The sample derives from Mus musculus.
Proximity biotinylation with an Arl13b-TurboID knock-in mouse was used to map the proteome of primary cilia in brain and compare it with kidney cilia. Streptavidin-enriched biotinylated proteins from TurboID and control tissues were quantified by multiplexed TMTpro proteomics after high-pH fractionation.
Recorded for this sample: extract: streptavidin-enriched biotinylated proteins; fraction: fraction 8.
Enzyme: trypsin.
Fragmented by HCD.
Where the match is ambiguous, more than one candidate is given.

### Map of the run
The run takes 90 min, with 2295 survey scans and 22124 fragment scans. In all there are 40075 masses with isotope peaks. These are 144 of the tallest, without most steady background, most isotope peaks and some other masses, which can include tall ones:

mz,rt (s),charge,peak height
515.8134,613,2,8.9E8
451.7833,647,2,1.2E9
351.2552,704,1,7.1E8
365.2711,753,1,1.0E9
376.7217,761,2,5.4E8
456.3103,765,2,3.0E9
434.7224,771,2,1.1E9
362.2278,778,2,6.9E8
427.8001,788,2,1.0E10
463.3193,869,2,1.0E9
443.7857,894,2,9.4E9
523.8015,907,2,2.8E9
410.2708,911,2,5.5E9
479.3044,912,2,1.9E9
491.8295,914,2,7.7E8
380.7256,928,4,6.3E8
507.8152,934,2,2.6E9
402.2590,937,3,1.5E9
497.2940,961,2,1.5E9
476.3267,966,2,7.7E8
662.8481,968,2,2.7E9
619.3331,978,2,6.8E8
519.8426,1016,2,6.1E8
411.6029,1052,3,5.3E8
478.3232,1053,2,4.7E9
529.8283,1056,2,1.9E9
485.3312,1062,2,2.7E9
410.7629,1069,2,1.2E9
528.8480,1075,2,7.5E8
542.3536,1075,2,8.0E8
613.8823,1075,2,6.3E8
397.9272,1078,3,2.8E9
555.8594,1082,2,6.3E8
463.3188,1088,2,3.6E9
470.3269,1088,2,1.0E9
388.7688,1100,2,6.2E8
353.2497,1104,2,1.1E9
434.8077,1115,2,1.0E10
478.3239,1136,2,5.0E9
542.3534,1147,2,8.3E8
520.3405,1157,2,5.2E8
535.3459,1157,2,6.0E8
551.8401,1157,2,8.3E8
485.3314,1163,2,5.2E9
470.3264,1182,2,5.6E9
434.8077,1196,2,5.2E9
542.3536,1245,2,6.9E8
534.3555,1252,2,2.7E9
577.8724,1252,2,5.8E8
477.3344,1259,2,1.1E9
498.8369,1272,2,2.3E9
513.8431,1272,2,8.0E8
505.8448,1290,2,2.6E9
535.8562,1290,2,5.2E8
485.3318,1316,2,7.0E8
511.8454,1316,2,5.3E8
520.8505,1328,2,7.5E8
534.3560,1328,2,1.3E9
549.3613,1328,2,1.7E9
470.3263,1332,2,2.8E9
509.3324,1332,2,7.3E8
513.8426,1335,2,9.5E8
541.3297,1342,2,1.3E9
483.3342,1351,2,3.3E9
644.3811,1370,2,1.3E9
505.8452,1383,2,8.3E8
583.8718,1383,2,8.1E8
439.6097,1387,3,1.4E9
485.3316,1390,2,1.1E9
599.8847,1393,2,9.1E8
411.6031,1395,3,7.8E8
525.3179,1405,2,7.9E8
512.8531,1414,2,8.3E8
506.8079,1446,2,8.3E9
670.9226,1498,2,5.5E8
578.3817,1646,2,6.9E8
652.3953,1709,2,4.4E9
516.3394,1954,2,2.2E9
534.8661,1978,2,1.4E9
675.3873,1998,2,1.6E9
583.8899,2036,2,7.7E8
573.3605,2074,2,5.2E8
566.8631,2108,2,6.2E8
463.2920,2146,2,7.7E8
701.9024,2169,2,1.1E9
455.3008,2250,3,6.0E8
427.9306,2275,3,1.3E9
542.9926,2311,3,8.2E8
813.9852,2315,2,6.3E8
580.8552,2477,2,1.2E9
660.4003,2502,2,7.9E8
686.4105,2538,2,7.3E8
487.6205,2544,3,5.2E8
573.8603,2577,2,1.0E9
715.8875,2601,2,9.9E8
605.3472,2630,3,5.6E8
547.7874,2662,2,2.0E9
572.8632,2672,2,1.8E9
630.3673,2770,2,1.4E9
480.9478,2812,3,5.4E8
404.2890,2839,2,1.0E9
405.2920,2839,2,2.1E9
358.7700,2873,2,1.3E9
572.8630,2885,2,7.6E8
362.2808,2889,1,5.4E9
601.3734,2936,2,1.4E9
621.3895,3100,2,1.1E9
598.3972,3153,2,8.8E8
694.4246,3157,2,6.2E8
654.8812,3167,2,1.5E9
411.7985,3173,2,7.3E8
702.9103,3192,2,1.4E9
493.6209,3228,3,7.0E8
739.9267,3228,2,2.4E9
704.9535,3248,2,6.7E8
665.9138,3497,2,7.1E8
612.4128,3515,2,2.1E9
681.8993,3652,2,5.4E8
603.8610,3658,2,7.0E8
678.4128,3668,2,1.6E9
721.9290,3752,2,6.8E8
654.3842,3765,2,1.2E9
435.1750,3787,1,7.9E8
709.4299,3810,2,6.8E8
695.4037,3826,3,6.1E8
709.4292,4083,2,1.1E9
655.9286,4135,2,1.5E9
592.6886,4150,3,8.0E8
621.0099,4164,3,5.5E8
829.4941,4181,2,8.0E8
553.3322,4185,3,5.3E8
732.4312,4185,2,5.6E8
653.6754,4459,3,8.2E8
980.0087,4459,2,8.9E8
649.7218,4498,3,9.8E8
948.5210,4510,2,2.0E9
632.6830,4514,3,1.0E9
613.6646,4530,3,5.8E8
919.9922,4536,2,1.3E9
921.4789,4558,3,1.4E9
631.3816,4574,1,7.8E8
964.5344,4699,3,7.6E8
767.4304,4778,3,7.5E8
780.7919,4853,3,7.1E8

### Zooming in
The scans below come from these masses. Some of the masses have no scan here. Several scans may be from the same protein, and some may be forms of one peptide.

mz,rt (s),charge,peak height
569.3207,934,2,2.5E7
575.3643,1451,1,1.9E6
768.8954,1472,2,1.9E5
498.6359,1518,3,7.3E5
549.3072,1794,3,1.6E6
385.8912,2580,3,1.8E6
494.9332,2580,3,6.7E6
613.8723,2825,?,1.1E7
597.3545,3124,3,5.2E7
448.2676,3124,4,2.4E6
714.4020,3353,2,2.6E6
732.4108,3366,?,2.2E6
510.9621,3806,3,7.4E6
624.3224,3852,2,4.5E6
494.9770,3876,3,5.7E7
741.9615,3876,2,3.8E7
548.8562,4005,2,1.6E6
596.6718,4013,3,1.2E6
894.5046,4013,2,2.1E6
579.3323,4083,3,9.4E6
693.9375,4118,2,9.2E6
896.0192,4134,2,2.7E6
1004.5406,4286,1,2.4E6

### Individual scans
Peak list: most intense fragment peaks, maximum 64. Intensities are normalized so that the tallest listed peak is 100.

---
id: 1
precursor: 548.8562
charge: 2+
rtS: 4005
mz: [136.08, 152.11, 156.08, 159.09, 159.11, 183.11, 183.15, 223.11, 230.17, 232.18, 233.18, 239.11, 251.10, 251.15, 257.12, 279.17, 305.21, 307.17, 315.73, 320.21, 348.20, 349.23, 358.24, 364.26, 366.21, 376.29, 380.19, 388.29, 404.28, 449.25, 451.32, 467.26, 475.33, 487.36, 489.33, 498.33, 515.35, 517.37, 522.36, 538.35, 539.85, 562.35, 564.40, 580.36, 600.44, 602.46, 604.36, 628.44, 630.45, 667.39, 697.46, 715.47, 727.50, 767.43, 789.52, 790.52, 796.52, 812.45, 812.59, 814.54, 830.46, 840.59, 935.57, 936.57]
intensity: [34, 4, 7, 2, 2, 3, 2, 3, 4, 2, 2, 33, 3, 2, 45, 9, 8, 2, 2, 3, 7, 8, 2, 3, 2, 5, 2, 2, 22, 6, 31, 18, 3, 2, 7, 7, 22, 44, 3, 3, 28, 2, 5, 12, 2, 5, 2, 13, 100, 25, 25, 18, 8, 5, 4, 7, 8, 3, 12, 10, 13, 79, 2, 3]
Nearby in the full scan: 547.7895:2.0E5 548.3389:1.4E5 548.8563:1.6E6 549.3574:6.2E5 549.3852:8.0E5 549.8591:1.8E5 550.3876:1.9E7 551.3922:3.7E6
Marked peaks: 257.12 = y2, 467.26 = y4, 404.28 = b1, 517.37 = b2, 630.45 = b3, 727.50 = b4, 840.59 = b5, 489.33 = b6 2+, 239.11 = y2-H2O, 449.25 = y4-H2O, 376.29 = a1, 602.46 = a3, 812.59 = a5, 539.85 = precursor-H2O 2+, 251.15 = LH internal, 348.20 = PLH internal, 305.21 = whole tag
Candidate: [+304.2071]-VLIPLHT
Posterior probability: 0.98
From: Serine/threonine-protein phosphatase 2A 56 kDa regulatory subunit epsilon isoform (Ppp2r5e, Q61151)

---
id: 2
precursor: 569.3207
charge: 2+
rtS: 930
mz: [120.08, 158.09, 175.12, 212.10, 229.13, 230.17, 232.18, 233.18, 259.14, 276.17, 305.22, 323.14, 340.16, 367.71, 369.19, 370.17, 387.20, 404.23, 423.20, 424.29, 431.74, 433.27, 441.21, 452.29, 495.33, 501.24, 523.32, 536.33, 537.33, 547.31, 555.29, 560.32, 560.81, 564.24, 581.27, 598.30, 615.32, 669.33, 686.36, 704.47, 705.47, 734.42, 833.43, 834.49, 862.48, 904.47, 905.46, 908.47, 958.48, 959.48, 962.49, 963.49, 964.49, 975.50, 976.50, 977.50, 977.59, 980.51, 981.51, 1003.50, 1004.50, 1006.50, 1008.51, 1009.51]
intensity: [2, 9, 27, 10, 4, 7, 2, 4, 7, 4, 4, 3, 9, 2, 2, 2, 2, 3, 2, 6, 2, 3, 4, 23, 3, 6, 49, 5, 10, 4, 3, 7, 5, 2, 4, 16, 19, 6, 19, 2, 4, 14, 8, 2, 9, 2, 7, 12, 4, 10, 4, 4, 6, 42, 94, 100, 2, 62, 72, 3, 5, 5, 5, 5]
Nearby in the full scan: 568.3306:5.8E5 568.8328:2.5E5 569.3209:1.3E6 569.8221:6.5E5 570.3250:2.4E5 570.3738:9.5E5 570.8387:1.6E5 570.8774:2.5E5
Marked peaks: 175.12 = y1, 276.17 = y2, 404.23 = y3, 615.32 = y5, 686.36 = y6, 452.29 = b1, 523.32 = b2, 734.42 = b4, 862.48 = b5, 158.09 = y1-NH3, 259.14 = y2-NH3, 387.20 = y3-NH3, 501.24 = y4-NH3, 598.30 = y5-NH3, 669.33 = y6-NH3, 424.29 = a1, 495.33 = a2, 834.49 = a5, 560.32 = precursor-H2O 2+, 560.81 = precursor-NH3 2+, 340.16 = PNQ internal, 441.21 = PNQT internal, 120.08 = immonium F, 305.22 = whole tag
Candidate: [+304.2071]-FAPNQTR
Posterior probability: 0.99
From: Band 4.1-like protein 1 (Epb41l1, Q9Z2H5)

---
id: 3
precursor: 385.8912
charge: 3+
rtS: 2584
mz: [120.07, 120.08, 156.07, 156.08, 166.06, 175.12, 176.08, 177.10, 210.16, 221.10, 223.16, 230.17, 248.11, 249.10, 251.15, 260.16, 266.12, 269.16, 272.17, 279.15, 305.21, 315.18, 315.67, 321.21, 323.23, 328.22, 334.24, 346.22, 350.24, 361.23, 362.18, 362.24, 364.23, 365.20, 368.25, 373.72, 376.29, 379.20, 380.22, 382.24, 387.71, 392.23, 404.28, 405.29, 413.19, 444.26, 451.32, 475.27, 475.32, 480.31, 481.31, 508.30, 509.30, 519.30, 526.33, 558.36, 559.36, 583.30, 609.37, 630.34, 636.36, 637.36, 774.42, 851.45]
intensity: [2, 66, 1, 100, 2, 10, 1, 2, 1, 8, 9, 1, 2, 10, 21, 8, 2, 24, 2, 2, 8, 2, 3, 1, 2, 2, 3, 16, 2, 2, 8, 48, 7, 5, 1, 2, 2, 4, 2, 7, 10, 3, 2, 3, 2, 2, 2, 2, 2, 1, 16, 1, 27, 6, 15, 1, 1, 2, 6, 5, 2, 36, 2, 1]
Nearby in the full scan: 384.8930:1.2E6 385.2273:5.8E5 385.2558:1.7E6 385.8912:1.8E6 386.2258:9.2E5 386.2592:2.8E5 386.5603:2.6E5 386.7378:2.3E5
Marked peaks: 156.08 = y1, 269.16 = y2, 382.24 = y3, 519.30 = y4, 260.16 = y4 2+, 362.24 = b1, 509.30 = b2, 637.36 = b3, 774.42 = b4, 387.71 = b4 2+, 444.26 = b5 2+, 251.15 = y2-H2O, 364.23 = y3-H2O, 630.34 = y5-NH3, 315.67 = y5-NH3 2+, 379.20 = b4-NH3 2+, 334.24 = a1, 481.31 = a2, 609.37 = a3, 380.22 = precursor-NH3 3+, 266.12 = QH internal, 413.19 = FQH internal, 120.08 = immonium F, 305.21 = whole tag
Candidate: [+304.2071]-GFQHLLH
Posterior probability: 0.99
From: Alpha-1-antiproteinase (SERPINA1, P34955, Bos taurus), a common contaminant

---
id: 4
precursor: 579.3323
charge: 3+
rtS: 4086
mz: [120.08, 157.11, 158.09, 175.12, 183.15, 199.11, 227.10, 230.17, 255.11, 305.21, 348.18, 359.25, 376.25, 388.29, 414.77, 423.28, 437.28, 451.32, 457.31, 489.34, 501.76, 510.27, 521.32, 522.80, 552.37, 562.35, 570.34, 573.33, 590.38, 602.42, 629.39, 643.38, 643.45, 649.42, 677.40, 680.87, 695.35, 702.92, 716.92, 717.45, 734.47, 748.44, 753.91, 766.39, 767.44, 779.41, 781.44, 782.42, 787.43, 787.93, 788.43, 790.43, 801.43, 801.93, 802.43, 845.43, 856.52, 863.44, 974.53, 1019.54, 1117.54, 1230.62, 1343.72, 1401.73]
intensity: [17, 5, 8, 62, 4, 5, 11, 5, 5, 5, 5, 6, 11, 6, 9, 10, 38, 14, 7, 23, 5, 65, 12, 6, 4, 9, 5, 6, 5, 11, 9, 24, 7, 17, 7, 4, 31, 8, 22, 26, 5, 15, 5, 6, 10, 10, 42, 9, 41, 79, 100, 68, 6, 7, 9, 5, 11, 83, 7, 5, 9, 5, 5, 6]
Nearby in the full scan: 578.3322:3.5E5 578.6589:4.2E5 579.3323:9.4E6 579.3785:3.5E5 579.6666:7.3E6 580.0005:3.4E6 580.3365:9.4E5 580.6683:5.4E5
Marked peaks: 175.12 = y1, 695.35 = y5, 348.18 = y5 2+, 766.39 = y6, 863.44 = y7, 1019.54 = y8, 510.27 = y8 2+, 680.87 = y11 2+, 376.25 = b1, 489.34 = b2, 602.42 = b3, 717.45 = b4, 437.28 = b5 2+, 521.32 = b7 2+, 643.38 = b9 2+, 716.92 = b10 2+, 781.44 = b11 2+, 157.11 = y1-H2O, 158.09 = y1-NH3, 845.43 = y7-H2O, 501.76 = y8-NH3 2+, 1117.54 = y9-NH3, 1230.62 = y10-NH3, 1343.72 = y11-NH3, 856.52 = b5-NH3, 573.33 = precursor-H2O 3+, 120.08 = immonium F, 305.21 = whole tag
Candidate: [+304.2071]-ALIDRPAPFFER
Posterior probability: 0.99
From: Band 4.1-like protein 1 (Epb41l1, Q9Z2H5)

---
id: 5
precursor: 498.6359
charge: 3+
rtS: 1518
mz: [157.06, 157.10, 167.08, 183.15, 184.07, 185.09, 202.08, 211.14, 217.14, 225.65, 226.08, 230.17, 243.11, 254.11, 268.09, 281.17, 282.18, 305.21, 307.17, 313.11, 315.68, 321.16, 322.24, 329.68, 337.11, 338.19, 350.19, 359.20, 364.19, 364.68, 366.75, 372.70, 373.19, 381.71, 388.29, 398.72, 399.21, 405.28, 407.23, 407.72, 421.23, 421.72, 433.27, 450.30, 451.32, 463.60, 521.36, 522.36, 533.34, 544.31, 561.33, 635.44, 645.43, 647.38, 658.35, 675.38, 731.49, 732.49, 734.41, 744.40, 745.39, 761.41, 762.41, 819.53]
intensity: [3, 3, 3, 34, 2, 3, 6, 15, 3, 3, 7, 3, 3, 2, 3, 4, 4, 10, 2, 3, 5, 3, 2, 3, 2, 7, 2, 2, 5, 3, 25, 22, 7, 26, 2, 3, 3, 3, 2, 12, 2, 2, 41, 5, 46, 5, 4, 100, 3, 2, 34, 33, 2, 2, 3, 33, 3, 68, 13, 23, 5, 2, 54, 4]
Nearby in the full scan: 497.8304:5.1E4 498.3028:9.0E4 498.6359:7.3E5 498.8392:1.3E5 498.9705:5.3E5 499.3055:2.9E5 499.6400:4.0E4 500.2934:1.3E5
Marked peaks: 451.32 = y1, 522.36 = y2, 635.44 = y3, 732.49 = y4, 366.75 = y4 2+, 819.53 = y5, 433.27 = b1, 561.33 = b2, 675.38 = b3, 762.41 = b4, 544.31 = b2-NH3, 658.35 = b3-NH3, 744.40 = b4-H2O, 405.28 = a1, 533.34 = a2, 647.38 = a3, 734.41 = a4, 157.10 = SP-CO internal, 167.08 = SP-H2O internal, 183.15 = PL-CO internal, 184.07 = NS-H2O internal, 185.09 = SP internal, 202.08 = NS internal, 211.14 = PL internal, 243.11 = QN internal, 282.18 = PLA internal, 305.21 = whole tag
Candidate: [+304.2071]-QQNSPLAK[+304.2071]
Posterior probability: 0.99
From: Misshapen-like kinase 1 (Mink1, Q9JM52)

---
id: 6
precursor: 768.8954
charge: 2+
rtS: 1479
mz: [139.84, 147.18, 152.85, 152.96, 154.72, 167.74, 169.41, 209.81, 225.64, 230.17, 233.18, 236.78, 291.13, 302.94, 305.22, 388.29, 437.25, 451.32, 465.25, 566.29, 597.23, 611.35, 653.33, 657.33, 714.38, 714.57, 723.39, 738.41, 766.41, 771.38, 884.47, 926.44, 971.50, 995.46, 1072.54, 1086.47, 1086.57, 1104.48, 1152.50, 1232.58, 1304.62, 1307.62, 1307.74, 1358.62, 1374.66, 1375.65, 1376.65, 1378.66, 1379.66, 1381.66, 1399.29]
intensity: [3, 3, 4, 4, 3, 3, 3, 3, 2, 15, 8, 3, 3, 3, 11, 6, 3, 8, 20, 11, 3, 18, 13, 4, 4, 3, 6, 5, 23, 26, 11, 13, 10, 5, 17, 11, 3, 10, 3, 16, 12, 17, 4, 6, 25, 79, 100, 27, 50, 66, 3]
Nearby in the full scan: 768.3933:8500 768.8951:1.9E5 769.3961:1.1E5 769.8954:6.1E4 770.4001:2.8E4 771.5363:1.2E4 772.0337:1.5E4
Marked peaks: 451.32 = y1, 611.35 = y2, 771.38 = y3, 884.47 = y4, 971.50 = y5, 1072.54 = y6, 465.25 = b1, 566.29 = b2, 653.33 = b3, 766.41 = b4, 926.44 = b5, 1086.47 = b6, 437.25 = a1, 738.41 = a4, 305.22 = whole tag
Candidate: [+304.2071]-C[+57.0215]TSLC[+57.0215]C[+57.0215]K[+304.2071]
Posterior probability: 0.99
From: Protein cereblon (Crbn, Q8C7D2)

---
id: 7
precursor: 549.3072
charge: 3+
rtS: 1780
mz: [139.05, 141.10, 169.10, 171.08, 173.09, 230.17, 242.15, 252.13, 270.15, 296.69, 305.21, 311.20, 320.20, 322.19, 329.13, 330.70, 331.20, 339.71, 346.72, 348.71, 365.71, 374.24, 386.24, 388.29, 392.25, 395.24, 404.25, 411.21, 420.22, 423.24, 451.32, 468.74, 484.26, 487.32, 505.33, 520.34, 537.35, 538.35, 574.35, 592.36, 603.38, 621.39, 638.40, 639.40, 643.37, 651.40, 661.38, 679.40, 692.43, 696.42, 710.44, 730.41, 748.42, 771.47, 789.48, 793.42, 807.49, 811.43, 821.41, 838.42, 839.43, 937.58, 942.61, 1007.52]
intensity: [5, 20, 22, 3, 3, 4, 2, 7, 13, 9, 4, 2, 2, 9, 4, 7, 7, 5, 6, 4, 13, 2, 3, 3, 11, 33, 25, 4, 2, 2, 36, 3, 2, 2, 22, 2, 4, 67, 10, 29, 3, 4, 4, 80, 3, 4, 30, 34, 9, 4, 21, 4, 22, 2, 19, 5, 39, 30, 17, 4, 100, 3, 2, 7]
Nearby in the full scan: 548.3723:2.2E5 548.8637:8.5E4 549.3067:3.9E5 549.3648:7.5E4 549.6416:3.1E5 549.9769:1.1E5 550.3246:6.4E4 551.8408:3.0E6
Marked peaks: 451.32 = y1, 538.35 = y2, 639.40 = y3, 320.20 = y3 2+, 710.44 = y4, 807.49 = y5, 404.25 = y5 2+, 484.26 = y6 2+, 392.25 = b1, 505.33 = b2, 592.36 = b3, 679.40 = b4, 839.43 = b5, 1007.52 = b7, 520.34 = y2-H2O, 621.39 = y3-H2O, 311.20 = y3-H2O 2+, 692.43 = y4-H2O, 346.72 = y4-H2O 2+, 789.48 = y5-H2O, 395.24 = y5-H2O 2+, 487.32 = b2-H2O, 574.35 = b3-H2O, 661.38 = b4-H2O, 821.41 = b5-H2O, 651.40 = a4, 811.43 = a5, 141.10 = PA-CO internal, 169.10 = PA internal, 173.09 = AT internal, 252.13 = PAT-H2O internal, 270.15 = PAT internal, 329.13 = C[+57.0215]PA internal, 305.21 = whole tag
Candidate: [+304.2071]-SLSSC[+57.0215]PATSK[+304.2071]
Posterior probability: 0.99
From: Unconventional myosin-VI (Myo6, V9GX76)

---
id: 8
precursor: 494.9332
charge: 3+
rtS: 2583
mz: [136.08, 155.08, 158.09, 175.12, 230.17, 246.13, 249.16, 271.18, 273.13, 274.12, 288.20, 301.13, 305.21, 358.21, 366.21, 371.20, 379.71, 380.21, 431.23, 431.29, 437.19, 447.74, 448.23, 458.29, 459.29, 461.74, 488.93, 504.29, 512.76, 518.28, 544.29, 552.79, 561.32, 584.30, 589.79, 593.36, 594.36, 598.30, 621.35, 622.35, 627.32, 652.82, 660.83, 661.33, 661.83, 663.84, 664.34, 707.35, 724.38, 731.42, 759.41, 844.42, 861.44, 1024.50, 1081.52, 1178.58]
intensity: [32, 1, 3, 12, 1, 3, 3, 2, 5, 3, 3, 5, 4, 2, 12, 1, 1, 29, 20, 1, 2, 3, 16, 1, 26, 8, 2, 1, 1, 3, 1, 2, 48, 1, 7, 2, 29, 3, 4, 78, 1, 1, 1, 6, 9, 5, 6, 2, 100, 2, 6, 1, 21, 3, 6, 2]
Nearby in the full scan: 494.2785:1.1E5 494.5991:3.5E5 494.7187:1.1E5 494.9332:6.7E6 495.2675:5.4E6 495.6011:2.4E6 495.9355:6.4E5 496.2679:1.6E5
Marked peaks: 175.12 = y1, 288.20 = y2, 448.23 = y3, 561.32 = y4, 724.38 = y5, 861.44 = y6, 431.23 = y6 2+, 1024.50 = y7, 512.76 = y7 2+, 1081.52 = y8, 459.29 = b2, 622.35 = b3, 759.41 = b4, 380.21 = b4 2+, 461.74 = b5 2+, 518.28 = b6 2+, 598.30 = b7 2+, 158.09 = y1-NH3, 271.18 = y2-NH3, 544.29 = y4-NH3, 707.35 = y5-NH3, 844.42 = y6-NH3, 371.20 = b4-H2O 2+, 431.29 = a2, 594.36 = a3, 731.42 = a4, 488.93 = precursor-H2O 3+, 246.13 = IC[+57.0215]-CO internal, 273.13 = YH-CO internal, 274.12 = IC[+57.0215] internal, 301.13 = YH internal, 437.19 = YIC[+57.0215] internal, 136.08 = immonium Y, 305.21 = whole tag
Candidate: [+304.2071]-PGYHYIC[+57.0215]LR
Posterior probability: 0.99
From: 1-phosphatidylinositol 4,5-bisphosphate phosphodiesterase beta-1 (Plcb1, Q9Z1B3)

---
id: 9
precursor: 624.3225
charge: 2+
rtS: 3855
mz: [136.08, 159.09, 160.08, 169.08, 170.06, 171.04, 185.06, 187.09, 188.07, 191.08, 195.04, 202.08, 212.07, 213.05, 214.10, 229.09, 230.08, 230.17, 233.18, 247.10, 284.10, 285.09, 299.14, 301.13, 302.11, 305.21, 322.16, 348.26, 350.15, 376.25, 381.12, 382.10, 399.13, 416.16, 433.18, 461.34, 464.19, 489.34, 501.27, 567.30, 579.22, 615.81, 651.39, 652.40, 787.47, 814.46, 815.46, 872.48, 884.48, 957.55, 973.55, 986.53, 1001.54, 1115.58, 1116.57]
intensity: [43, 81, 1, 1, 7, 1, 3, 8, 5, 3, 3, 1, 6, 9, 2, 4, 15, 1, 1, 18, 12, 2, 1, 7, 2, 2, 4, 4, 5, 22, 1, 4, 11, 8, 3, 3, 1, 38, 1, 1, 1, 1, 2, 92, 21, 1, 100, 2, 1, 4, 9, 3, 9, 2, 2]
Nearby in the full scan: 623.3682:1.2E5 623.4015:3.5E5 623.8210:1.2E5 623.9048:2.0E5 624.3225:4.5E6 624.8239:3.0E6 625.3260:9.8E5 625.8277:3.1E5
Marked peaks: 247.10 = y2, 433.18 = y3, 376.25 = b1, 489.34 = b2, 652.40 = b3, 815.46 = b4, 1001.54 = b5, 1115.58 = b6, 229.09 = y2-H2O, 230.08 = y2-NH3, 416.16 = y3-NH3, 579.22 = y4-NH3, 348.26 = a1, 461.34 = a2, 787.47 = a4, 973.55 = a5, 615.81 = precursor-NH3 2+, 301.13 = WN internal, 322.16 = YW-CO internal, 350.15 = YW internal, 464.19 = YWN internal, 136.08 = immonium Y, 159.09 = immonium W, 305.21 = whole tag
Candidate: [+304.2071]-ALYYWNN
Posterior probability: 0.99
From: Serine/threonine-protein phosphatase 2A 56 kDa regulatory subunit epsilon isoform (Ppp2r5e, Q61151) (or a close relative)

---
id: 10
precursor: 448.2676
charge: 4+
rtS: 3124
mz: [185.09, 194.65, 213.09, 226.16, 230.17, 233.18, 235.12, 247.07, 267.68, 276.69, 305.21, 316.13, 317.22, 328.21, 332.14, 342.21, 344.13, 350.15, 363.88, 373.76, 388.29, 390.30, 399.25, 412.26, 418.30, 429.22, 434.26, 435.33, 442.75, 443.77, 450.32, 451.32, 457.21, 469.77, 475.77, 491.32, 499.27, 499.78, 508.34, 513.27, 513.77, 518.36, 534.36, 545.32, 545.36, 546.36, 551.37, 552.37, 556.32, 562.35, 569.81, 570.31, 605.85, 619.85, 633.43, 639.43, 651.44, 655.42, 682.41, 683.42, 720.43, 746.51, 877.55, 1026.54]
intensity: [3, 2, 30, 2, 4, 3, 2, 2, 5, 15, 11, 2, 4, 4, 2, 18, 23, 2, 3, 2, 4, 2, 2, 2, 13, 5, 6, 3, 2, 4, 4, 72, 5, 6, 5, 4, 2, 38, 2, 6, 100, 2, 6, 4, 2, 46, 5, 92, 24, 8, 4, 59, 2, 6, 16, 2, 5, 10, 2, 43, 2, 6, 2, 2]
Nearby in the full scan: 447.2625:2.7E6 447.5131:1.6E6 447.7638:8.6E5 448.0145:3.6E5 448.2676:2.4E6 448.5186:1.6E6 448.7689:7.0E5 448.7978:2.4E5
Marked peaks: 451.32 = y1, 226.16 = y1 2+, 552.37 = y2, 276.69 = y2 2+, 651.44 = y3, 418.30 = b1, 546.36 = b2, 683.42 = b3, 342.21 = b3 2+, 1026.54 = b6, 513.77 = b6 2+, 570.31 = b7 2+, 619.85 = b8 2+, 534.36 = y2-H2O, 267.68 = y2-H2O 2+, 633.43 = y3-H2O, 317.22 = y3-H2O 2+, 746.51 = y4-H2O, 373.76 = y4-H2O 2+, 877.55 = y5-H2O, 545.32 = y7-H2O 2+, 390.30 = a1, 518.36 = a2, 655.42 = a3, 443.77 = precursor-H2O 4+, 185.09 = PD-CO internal, 213.09 = PD internal, 235.12 = HP internal, 247.07 = DM internal, 344.13 = PDM internal, 350.15 = HPD internal, 457.21 = PDML internal, 305.21 = whole tag
Candidate: [+304.2071]-LQHPDMLVTK[+304.2071]
Posterior probability: 0.99
From: Band 4.1-like protein 1 (Epb41l1, Q9Z2H5)

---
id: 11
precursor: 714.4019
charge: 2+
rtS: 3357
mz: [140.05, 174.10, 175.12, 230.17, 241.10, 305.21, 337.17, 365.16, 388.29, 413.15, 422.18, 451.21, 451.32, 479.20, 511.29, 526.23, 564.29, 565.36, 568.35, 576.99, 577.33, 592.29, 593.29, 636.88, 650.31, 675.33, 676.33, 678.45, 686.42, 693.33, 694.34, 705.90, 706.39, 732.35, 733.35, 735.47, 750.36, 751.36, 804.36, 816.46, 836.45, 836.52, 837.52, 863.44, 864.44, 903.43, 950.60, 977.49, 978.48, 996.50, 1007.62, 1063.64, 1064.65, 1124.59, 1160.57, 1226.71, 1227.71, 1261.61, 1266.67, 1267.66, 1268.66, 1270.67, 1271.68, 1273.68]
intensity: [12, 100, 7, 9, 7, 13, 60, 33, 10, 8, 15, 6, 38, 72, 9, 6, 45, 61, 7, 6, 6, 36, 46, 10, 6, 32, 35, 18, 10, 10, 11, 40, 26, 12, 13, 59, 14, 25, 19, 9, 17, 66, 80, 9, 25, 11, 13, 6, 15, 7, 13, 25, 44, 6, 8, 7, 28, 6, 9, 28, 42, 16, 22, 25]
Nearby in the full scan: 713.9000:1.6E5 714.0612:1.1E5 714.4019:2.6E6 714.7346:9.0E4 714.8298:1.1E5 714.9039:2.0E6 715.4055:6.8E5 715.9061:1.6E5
Marked peaks: no assignments
Candidate: no peptide assigned

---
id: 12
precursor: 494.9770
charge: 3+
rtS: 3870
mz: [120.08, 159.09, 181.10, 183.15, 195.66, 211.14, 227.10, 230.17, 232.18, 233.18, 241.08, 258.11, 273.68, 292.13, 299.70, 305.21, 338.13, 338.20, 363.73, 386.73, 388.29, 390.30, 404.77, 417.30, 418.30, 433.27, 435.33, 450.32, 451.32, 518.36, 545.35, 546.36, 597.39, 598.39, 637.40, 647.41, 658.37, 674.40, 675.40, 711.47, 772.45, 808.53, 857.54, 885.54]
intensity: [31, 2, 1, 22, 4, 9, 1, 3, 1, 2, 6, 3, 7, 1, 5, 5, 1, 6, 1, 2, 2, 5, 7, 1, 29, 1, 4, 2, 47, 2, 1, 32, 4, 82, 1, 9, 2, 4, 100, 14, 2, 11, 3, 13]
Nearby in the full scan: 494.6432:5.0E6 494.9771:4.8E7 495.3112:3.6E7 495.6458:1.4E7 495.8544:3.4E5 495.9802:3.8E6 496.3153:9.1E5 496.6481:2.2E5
Marked peaks: 451.32 = y1, 598.39 = y2, 299.70 = y2 2+, 711.47 = y3, 808.53 = y4, 404.77 = y4 2+, 418.30 = b1, 546.36 = b2, 675.40 = b3, 772.45 = b4, 885.54 = b5, 658.37 = b3-NH3, 390.30 = a1, 518.36 = a2, 647.41 = a3, 857.54 = a5, 183.15 = PL-CO internal, 211.14 = PL internal, 227.10 = EP internal, 258.11 = QE internal, 120.08 = immonium F, 305.21 = whole tag
Candidate: [+304.2071]-IQEPLFK[+304.2071]
Posterior probability: 0.99
From: Serine/threonine-protein phosphatase 2A 56 kDa regulatory subunit epsilon isoform (Ppp2r5e, Q61151) (or a close relative)

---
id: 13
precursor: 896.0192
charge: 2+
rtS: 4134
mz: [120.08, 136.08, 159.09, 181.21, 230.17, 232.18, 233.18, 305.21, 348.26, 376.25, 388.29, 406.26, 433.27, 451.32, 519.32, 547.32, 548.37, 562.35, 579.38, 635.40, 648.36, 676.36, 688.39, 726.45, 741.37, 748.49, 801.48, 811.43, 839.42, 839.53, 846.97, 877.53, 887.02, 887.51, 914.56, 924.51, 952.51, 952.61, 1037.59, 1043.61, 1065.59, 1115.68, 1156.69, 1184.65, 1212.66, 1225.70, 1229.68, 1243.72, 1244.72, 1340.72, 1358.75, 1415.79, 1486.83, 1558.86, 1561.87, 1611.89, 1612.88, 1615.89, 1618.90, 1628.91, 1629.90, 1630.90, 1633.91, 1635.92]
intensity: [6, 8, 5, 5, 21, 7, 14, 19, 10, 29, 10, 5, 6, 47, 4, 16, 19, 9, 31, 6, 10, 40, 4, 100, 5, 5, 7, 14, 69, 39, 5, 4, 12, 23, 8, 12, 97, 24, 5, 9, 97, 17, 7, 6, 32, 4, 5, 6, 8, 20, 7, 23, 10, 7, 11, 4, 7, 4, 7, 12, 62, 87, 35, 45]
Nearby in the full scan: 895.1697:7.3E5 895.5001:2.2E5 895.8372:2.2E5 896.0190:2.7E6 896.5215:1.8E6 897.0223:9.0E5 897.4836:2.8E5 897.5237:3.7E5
Marked peaks: 451.32 = y1, 579.38 = y2, 726.45 = y3, 839.53 = y4, 952.61 = y5, 1115.68 = y6, 1244.72 = y7, 1415.79 = y9, 376.25 = b1, 433.27 = b2, 547.32 = b3, 676.36 = b4, 839.42 = b5, 952.51 = b6, 1065.59 = b7, 1212.66 = b8, 1340.72 = b9, 562.35 = y2-NH3, 348.26 = a1, 519.32 = a3, 648.36 = a4, 811.43 = a5, 924.51 = a6, 1037.59 = a7, 887.02 = precursor-H2O 2+, 887.51 = precursor-NH3 2+, 120.08 = immonium F, 136.08 = immonium Y, 305.21 = whole tag
Candidate: [+304.2071]-AGNEYLIFQK[+304.2071]
Posterior probability: 0.99
From: 3-phosphoinositide-dependent protein kinase 1 (Pdpk1, Q9Z2A0)

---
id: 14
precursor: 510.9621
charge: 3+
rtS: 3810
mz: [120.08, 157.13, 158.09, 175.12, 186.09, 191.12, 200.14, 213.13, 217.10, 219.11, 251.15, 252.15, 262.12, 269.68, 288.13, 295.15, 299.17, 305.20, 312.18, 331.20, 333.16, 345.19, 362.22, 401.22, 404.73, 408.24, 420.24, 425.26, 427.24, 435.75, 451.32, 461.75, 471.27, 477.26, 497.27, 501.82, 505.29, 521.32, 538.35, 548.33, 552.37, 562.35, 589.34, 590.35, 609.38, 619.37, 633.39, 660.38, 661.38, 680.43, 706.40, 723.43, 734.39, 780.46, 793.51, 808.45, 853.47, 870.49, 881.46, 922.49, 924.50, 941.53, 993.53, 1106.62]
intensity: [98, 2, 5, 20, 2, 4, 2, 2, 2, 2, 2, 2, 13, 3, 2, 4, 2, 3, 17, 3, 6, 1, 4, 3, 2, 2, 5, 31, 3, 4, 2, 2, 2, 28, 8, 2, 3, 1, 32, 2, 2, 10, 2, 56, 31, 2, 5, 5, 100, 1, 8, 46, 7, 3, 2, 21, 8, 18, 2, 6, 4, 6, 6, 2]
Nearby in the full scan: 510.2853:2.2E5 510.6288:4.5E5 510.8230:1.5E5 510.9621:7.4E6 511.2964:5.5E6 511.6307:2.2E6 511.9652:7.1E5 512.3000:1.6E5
Marked peaks: 175.12 = y1, 312.18 = y2, 425.26 = y3, 213.13 = y3 2+, 538.35 = y4, 269.68 = y4 2+, 609.38 = y5, 305.20 = y5 2+, 723.43 = y6, 362.22 = y6 2+, 870.49 = y7, 435.75 = y7 2+, 941.53 = y8, 471.27 = y8 2+, 420.24 = b1, 477.26 = b2, 590.35 = b3, 661.38 = b4, 808.45 = b5, 922.49 = b6, 993.53 = b7, 1106.62 = b8, 158.09 = y1-NH3, 295.15 = y2-NH3, 408.24 = y3-NH3, 521.32 = y4-NH3, 706.40 = y6-NH3, 853.47 = y7-NH3, 427.24 = y7-NH3 2+, 924.50 = y8-NH3, 562.35 = a3, 633.39 = a4, 780.46 = a5, 505.29 = precursor-NH3 3+, 186.09 = NA internal, 191.12 = AF-CO internal, 219.11 = AF internal, 251.15 = IH internal, 262.12 = FN internal, 299.17 = NAL internal, 333.16 = AFN internal, 120.08 = immonium F
Candidate: [+304.2071]-DGLAFNALIHR
Posterior probability: 0.99
From: Alpha-actinin-4 (Actn4, P57780)

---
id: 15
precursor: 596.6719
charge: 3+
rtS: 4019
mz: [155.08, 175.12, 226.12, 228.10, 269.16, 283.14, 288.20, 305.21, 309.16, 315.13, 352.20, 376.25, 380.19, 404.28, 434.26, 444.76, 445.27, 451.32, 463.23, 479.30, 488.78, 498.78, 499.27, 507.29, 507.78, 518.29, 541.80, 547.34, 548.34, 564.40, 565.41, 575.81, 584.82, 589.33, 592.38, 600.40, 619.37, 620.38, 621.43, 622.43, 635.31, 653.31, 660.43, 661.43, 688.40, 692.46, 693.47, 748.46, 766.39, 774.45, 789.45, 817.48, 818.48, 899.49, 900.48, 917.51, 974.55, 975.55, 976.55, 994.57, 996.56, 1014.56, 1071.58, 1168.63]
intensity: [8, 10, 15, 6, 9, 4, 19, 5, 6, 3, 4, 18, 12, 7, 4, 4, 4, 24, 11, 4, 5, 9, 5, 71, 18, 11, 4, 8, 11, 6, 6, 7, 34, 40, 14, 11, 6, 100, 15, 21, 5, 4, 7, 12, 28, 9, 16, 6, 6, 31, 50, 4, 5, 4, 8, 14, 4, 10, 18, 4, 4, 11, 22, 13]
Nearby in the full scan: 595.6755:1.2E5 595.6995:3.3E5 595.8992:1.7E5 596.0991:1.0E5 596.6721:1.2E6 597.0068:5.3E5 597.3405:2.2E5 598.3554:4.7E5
Marked peaks: 175.12 = y1, 288.20 = y2, 518.29 = y4, 589.33 = y5, 688.40 = y6, 789.45 = y7, 917.51 = y8, 1014.56 = y9, 507.78 = y9 2+, 1071.58 = y10, 1168.63 = y11, 584.82 = y11 2+, 376.25 = b1, 507.29 = b2, 620.38 = b3, 774.45 = b5, 899.49 = y8-H2O, 900.48 = y8-NH3, 498.78 = y9-H2O 2+, 499.27 = y9-NH3 2+, 575.81 = y11-H2O 2+, 479.30 = a2, 592.38 = a3, 155.08 = PG internal, 226.12 = PQ internal, 283.14 = GPQ internal, 380.19 = PGPQ internal, 305.21 = whole tag
Candidate: [+304.2071]-AMIPGPQTVATEIR
Posterior probability: 0.99
From: Band 4.1-like protein 1 (Epb41l1, Q9Z2H5)

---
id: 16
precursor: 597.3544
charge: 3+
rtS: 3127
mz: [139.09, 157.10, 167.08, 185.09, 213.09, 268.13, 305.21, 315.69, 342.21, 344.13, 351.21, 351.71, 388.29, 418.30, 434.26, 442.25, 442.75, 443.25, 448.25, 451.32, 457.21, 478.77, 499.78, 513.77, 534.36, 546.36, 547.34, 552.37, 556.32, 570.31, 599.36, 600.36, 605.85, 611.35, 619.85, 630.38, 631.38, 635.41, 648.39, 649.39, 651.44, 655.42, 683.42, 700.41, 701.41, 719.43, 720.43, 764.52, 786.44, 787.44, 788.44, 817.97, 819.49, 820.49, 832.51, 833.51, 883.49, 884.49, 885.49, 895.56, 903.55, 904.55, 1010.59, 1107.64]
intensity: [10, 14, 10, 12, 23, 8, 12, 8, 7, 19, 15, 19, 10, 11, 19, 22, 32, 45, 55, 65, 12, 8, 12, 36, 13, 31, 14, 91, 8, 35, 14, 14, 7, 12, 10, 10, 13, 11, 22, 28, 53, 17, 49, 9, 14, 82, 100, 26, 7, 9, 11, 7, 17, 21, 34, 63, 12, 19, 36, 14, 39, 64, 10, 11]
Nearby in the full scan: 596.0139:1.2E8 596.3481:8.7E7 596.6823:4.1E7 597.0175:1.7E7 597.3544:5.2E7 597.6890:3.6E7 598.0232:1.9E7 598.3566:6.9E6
Same neutral mass as scan 10, at another charge and at about the same time. The peaks in common include scan 10's b3, b3 2+, b6 2+, b7 2+, b8 2+, y1, y2 and y3.
Marked peaks: 451.32 = y1, 552.37 = y2, 651.44 = y3, 764.52 = y4, 895.56 = y5, 1010.59 = y6, 1107.64 = y7, 418.30 = b1, 546.36 = b2, 683.42 = b3, 342.21 = b3 2+, 448.25 = b5 2+, 513.77 = b6 2+, 570.31 = b7 2+, 619.85 = b8 2+, 534.36 = y2-H2O, 655.42 = a3, 344.13 = PDM internal, 457.21 = PDML internal, 305.21 = whole tag
Candidate: [+304.2071]-LQHPDMLVTK[+304.2071]
Posterior probability: 0.99
From: Band 4.1-like protein 1 (Epb41l1, Q9Z2H5)

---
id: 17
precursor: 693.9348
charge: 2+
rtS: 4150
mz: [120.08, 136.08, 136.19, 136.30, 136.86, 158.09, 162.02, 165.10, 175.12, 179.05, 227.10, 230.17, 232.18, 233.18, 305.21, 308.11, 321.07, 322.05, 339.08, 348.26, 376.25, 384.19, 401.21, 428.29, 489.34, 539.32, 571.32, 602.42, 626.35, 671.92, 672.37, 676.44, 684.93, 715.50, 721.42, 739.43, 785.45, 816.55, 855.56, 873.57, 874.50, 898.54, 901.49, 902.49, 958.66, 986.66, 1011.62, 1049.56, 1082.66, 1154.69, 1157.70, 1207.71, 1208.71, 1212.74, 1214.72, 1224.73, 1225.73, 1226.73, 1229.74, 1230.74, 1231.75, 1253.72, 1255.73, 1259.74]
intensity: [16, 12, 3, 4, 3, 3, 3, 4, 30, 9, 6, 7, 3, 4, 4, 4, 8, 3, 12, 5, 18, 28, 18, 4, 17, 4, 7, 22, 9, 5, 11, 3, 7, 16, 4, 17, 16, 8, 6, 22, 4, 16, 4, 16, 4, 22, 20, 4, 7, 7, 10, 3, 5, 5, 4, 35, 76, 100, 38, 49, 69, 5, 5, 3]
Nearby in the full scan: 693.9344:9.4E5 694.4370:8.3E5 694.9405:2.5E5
Marked peaks: 175.12 = y1, 401.21 = y3, 571.32 = y5, 672.37 = y6, 785.45 = y7, 898.54 = y8, 1011.62 = y9, 376.25 = b1, 489.34 = b2, 602.42 = b3, 715.50 = b4, 816.55 = b5, 873.57 = b6, 986.66 = b7, 1212.74 = b9, 158.09 = y1-NH3, 384.19 = y3-NH3, 855.56 = b6-H2O, 348.26 = a1, 958.66 = a7, 684.93 = precursor-H2O 2+, 305.21 = whole tag
Candidate: [+304.2071]-ALLITGIPER
Posterior probability: 0.99
From: PNMA family member 8B (Pnma8b, G3X9N3)

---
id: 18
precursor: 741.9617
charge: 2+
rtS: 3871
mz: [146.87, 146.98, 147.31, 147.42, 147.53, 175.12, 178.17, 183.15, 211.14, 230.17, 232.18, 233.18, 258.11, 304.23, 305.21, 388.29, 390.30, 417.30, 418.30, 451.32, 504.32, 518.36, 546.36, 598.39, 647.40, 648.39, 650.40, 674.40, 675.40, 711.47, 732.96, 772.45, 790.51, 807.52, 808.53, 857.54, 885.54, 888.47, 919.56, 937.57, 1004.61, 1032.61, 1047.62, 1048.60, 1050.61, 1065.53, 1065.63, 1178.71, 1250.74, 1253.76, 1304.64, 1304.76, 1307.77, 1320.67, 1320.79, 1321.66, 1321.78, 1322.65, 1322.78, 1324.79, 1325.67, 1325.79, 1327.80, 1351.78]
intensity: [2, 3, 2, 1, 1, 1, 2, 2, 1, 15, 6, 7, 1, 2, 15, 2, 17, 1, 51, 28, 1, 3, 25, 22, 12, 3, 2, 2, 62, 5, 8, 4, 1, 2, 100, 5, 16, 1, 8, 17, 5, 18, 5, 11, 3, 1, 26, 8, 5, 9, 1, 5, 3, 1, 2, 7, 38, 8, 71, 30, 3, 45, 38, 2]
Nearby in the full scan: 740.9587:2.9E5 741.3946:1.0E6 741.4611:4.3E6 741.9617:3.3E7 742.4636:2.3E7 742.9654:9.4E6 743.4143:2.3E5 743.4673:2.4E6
The same neutral mass as scan 12, at another charge and at about the same time. The peaks in common include that scan's b2, b3, b4, b5, y1, y2, y3 and y4.
Marked peaks: 451.32 = y1, 598.39 = y2, 711.47 = y3, 808.53 = y4, 937.57 = y5, 1065.63 = y6, 418.30 = b1, 546.36 = b2, 675.40 = b3, 772.45 = b4, 885.54 = b5, 1032.61 = b6, 790.51 = y4-H2O, 919.56 = y5-H2O, 1047.62 = y6-H2O, 1048.60 = y6-NH3, 390.30 = a1, 518.36 = a2, 647.40 = a3, 857.54 = a5, 1004.61 = a6, 732.96 = precursor-H2O 2+, 183.15 = PL-CO internal, 211.14 = PL internal, 258.11 = QE internal, 305.21 = whole tag
Candidate: [+304.2071]-IQEPLFK[+304.2071]
Posterior probability: 0.99
From: Serine/threonine-protein phosphatase 2A 56 kDa regulatory subunit epsilon isoform (Ppp2r5e, Q61151) (or a close relative)

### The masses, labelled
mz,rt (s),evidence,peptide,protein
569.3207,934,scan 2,[+304.2071]-FAPNQTR,Epb41l1
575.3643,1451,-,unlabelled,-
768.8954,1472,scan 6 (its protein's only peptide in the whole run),[+304.2071]-C[+57.0215]TSLC[+57.0215]C[+57.0215]K[+304.2071],Crbn (rests on one peptide)
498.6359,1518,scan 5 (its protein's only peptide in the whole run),[+304.2071]-QQNSPLAK[+304.2071],Mink1 (rests on one peptide)
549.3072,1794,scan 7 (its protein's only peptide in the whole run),[+304.2071]-SLSSC[+57.0215]PATSK[+304.2071],Myo6 (rests on one peptide)
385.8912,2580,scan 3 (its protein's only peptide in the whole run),[+304.2071]-GFQHLLH,"SERPINA1 of Bos taurus, a contaminant (rests on one peptide)"
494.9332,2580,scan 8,[+304.2071]-PGYHYIC[+57.0215]LR,Plcb1
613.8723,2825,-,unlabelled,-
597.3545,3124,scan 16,[+304.2071]-LQHPDMLVTK[+304.2071],Epb41l1
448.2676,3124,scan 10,[+304.2071]-LQHPDMLVTK[+304.2071],Epb41l1
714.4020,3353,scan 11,unlabelled,-
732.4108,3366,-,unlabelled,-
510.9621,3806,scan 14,[+304.2071]-DGLAFNALIHR,Actn4
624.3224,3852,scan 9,[+304.2071]-ALYYWNN,Ppp2r5e (or a close relative)
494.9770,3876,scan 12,[+304.2071]-IQEPLFK[+304.2071],Ppp2r5e (or a close relative)
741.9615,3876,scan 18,[+304.2071]-IQEPLFK[+304.2071],Ppp2r5e (or a close relative)
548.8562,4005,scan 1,[+304.2071]-VLIPLHT,Ppp2r5e
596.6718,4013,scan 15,[+304.2071]-AMIPGPQTVATEIR,Epb41l1
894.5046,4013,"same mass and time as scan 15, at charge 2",[+304.2071]-AMIPGPQTVATEIR,Epb41l1
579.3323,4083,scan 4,[+304.2071]-ALIDRPAPFFER,Epb41l1
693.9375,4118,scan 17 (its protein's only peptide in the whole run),[+304.2071]-ALLITGIPER,Pnma8b (rests on one peptide)
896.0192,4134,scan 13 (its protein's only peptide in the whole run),[+304.2071]-AGNEYLIFQK[+304.2071],Pdpk1 (rests on one peptide)
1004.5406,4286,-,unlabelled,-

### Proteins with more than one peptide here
- Scans 1, 9, 12 and 18: 3 peptides of Serine/threonine-protein phosphatase 2A 56 kDa regulatory subunit epsilon isoform (Ppp2r5e, Q61151). These scans cover residues 267-273, 340-346 and 363-369 of its 467 residues. 2 of the peptides could also come from a close relative.
- Scans 2, 4, 10, 15 and 16: 4 peptides of Band 4.1-like protein 1 (Epb41l1, Q9Z2H5). These scans cover residues 242-248, 408-419, 766-779 and 849-858 of its 879 residues.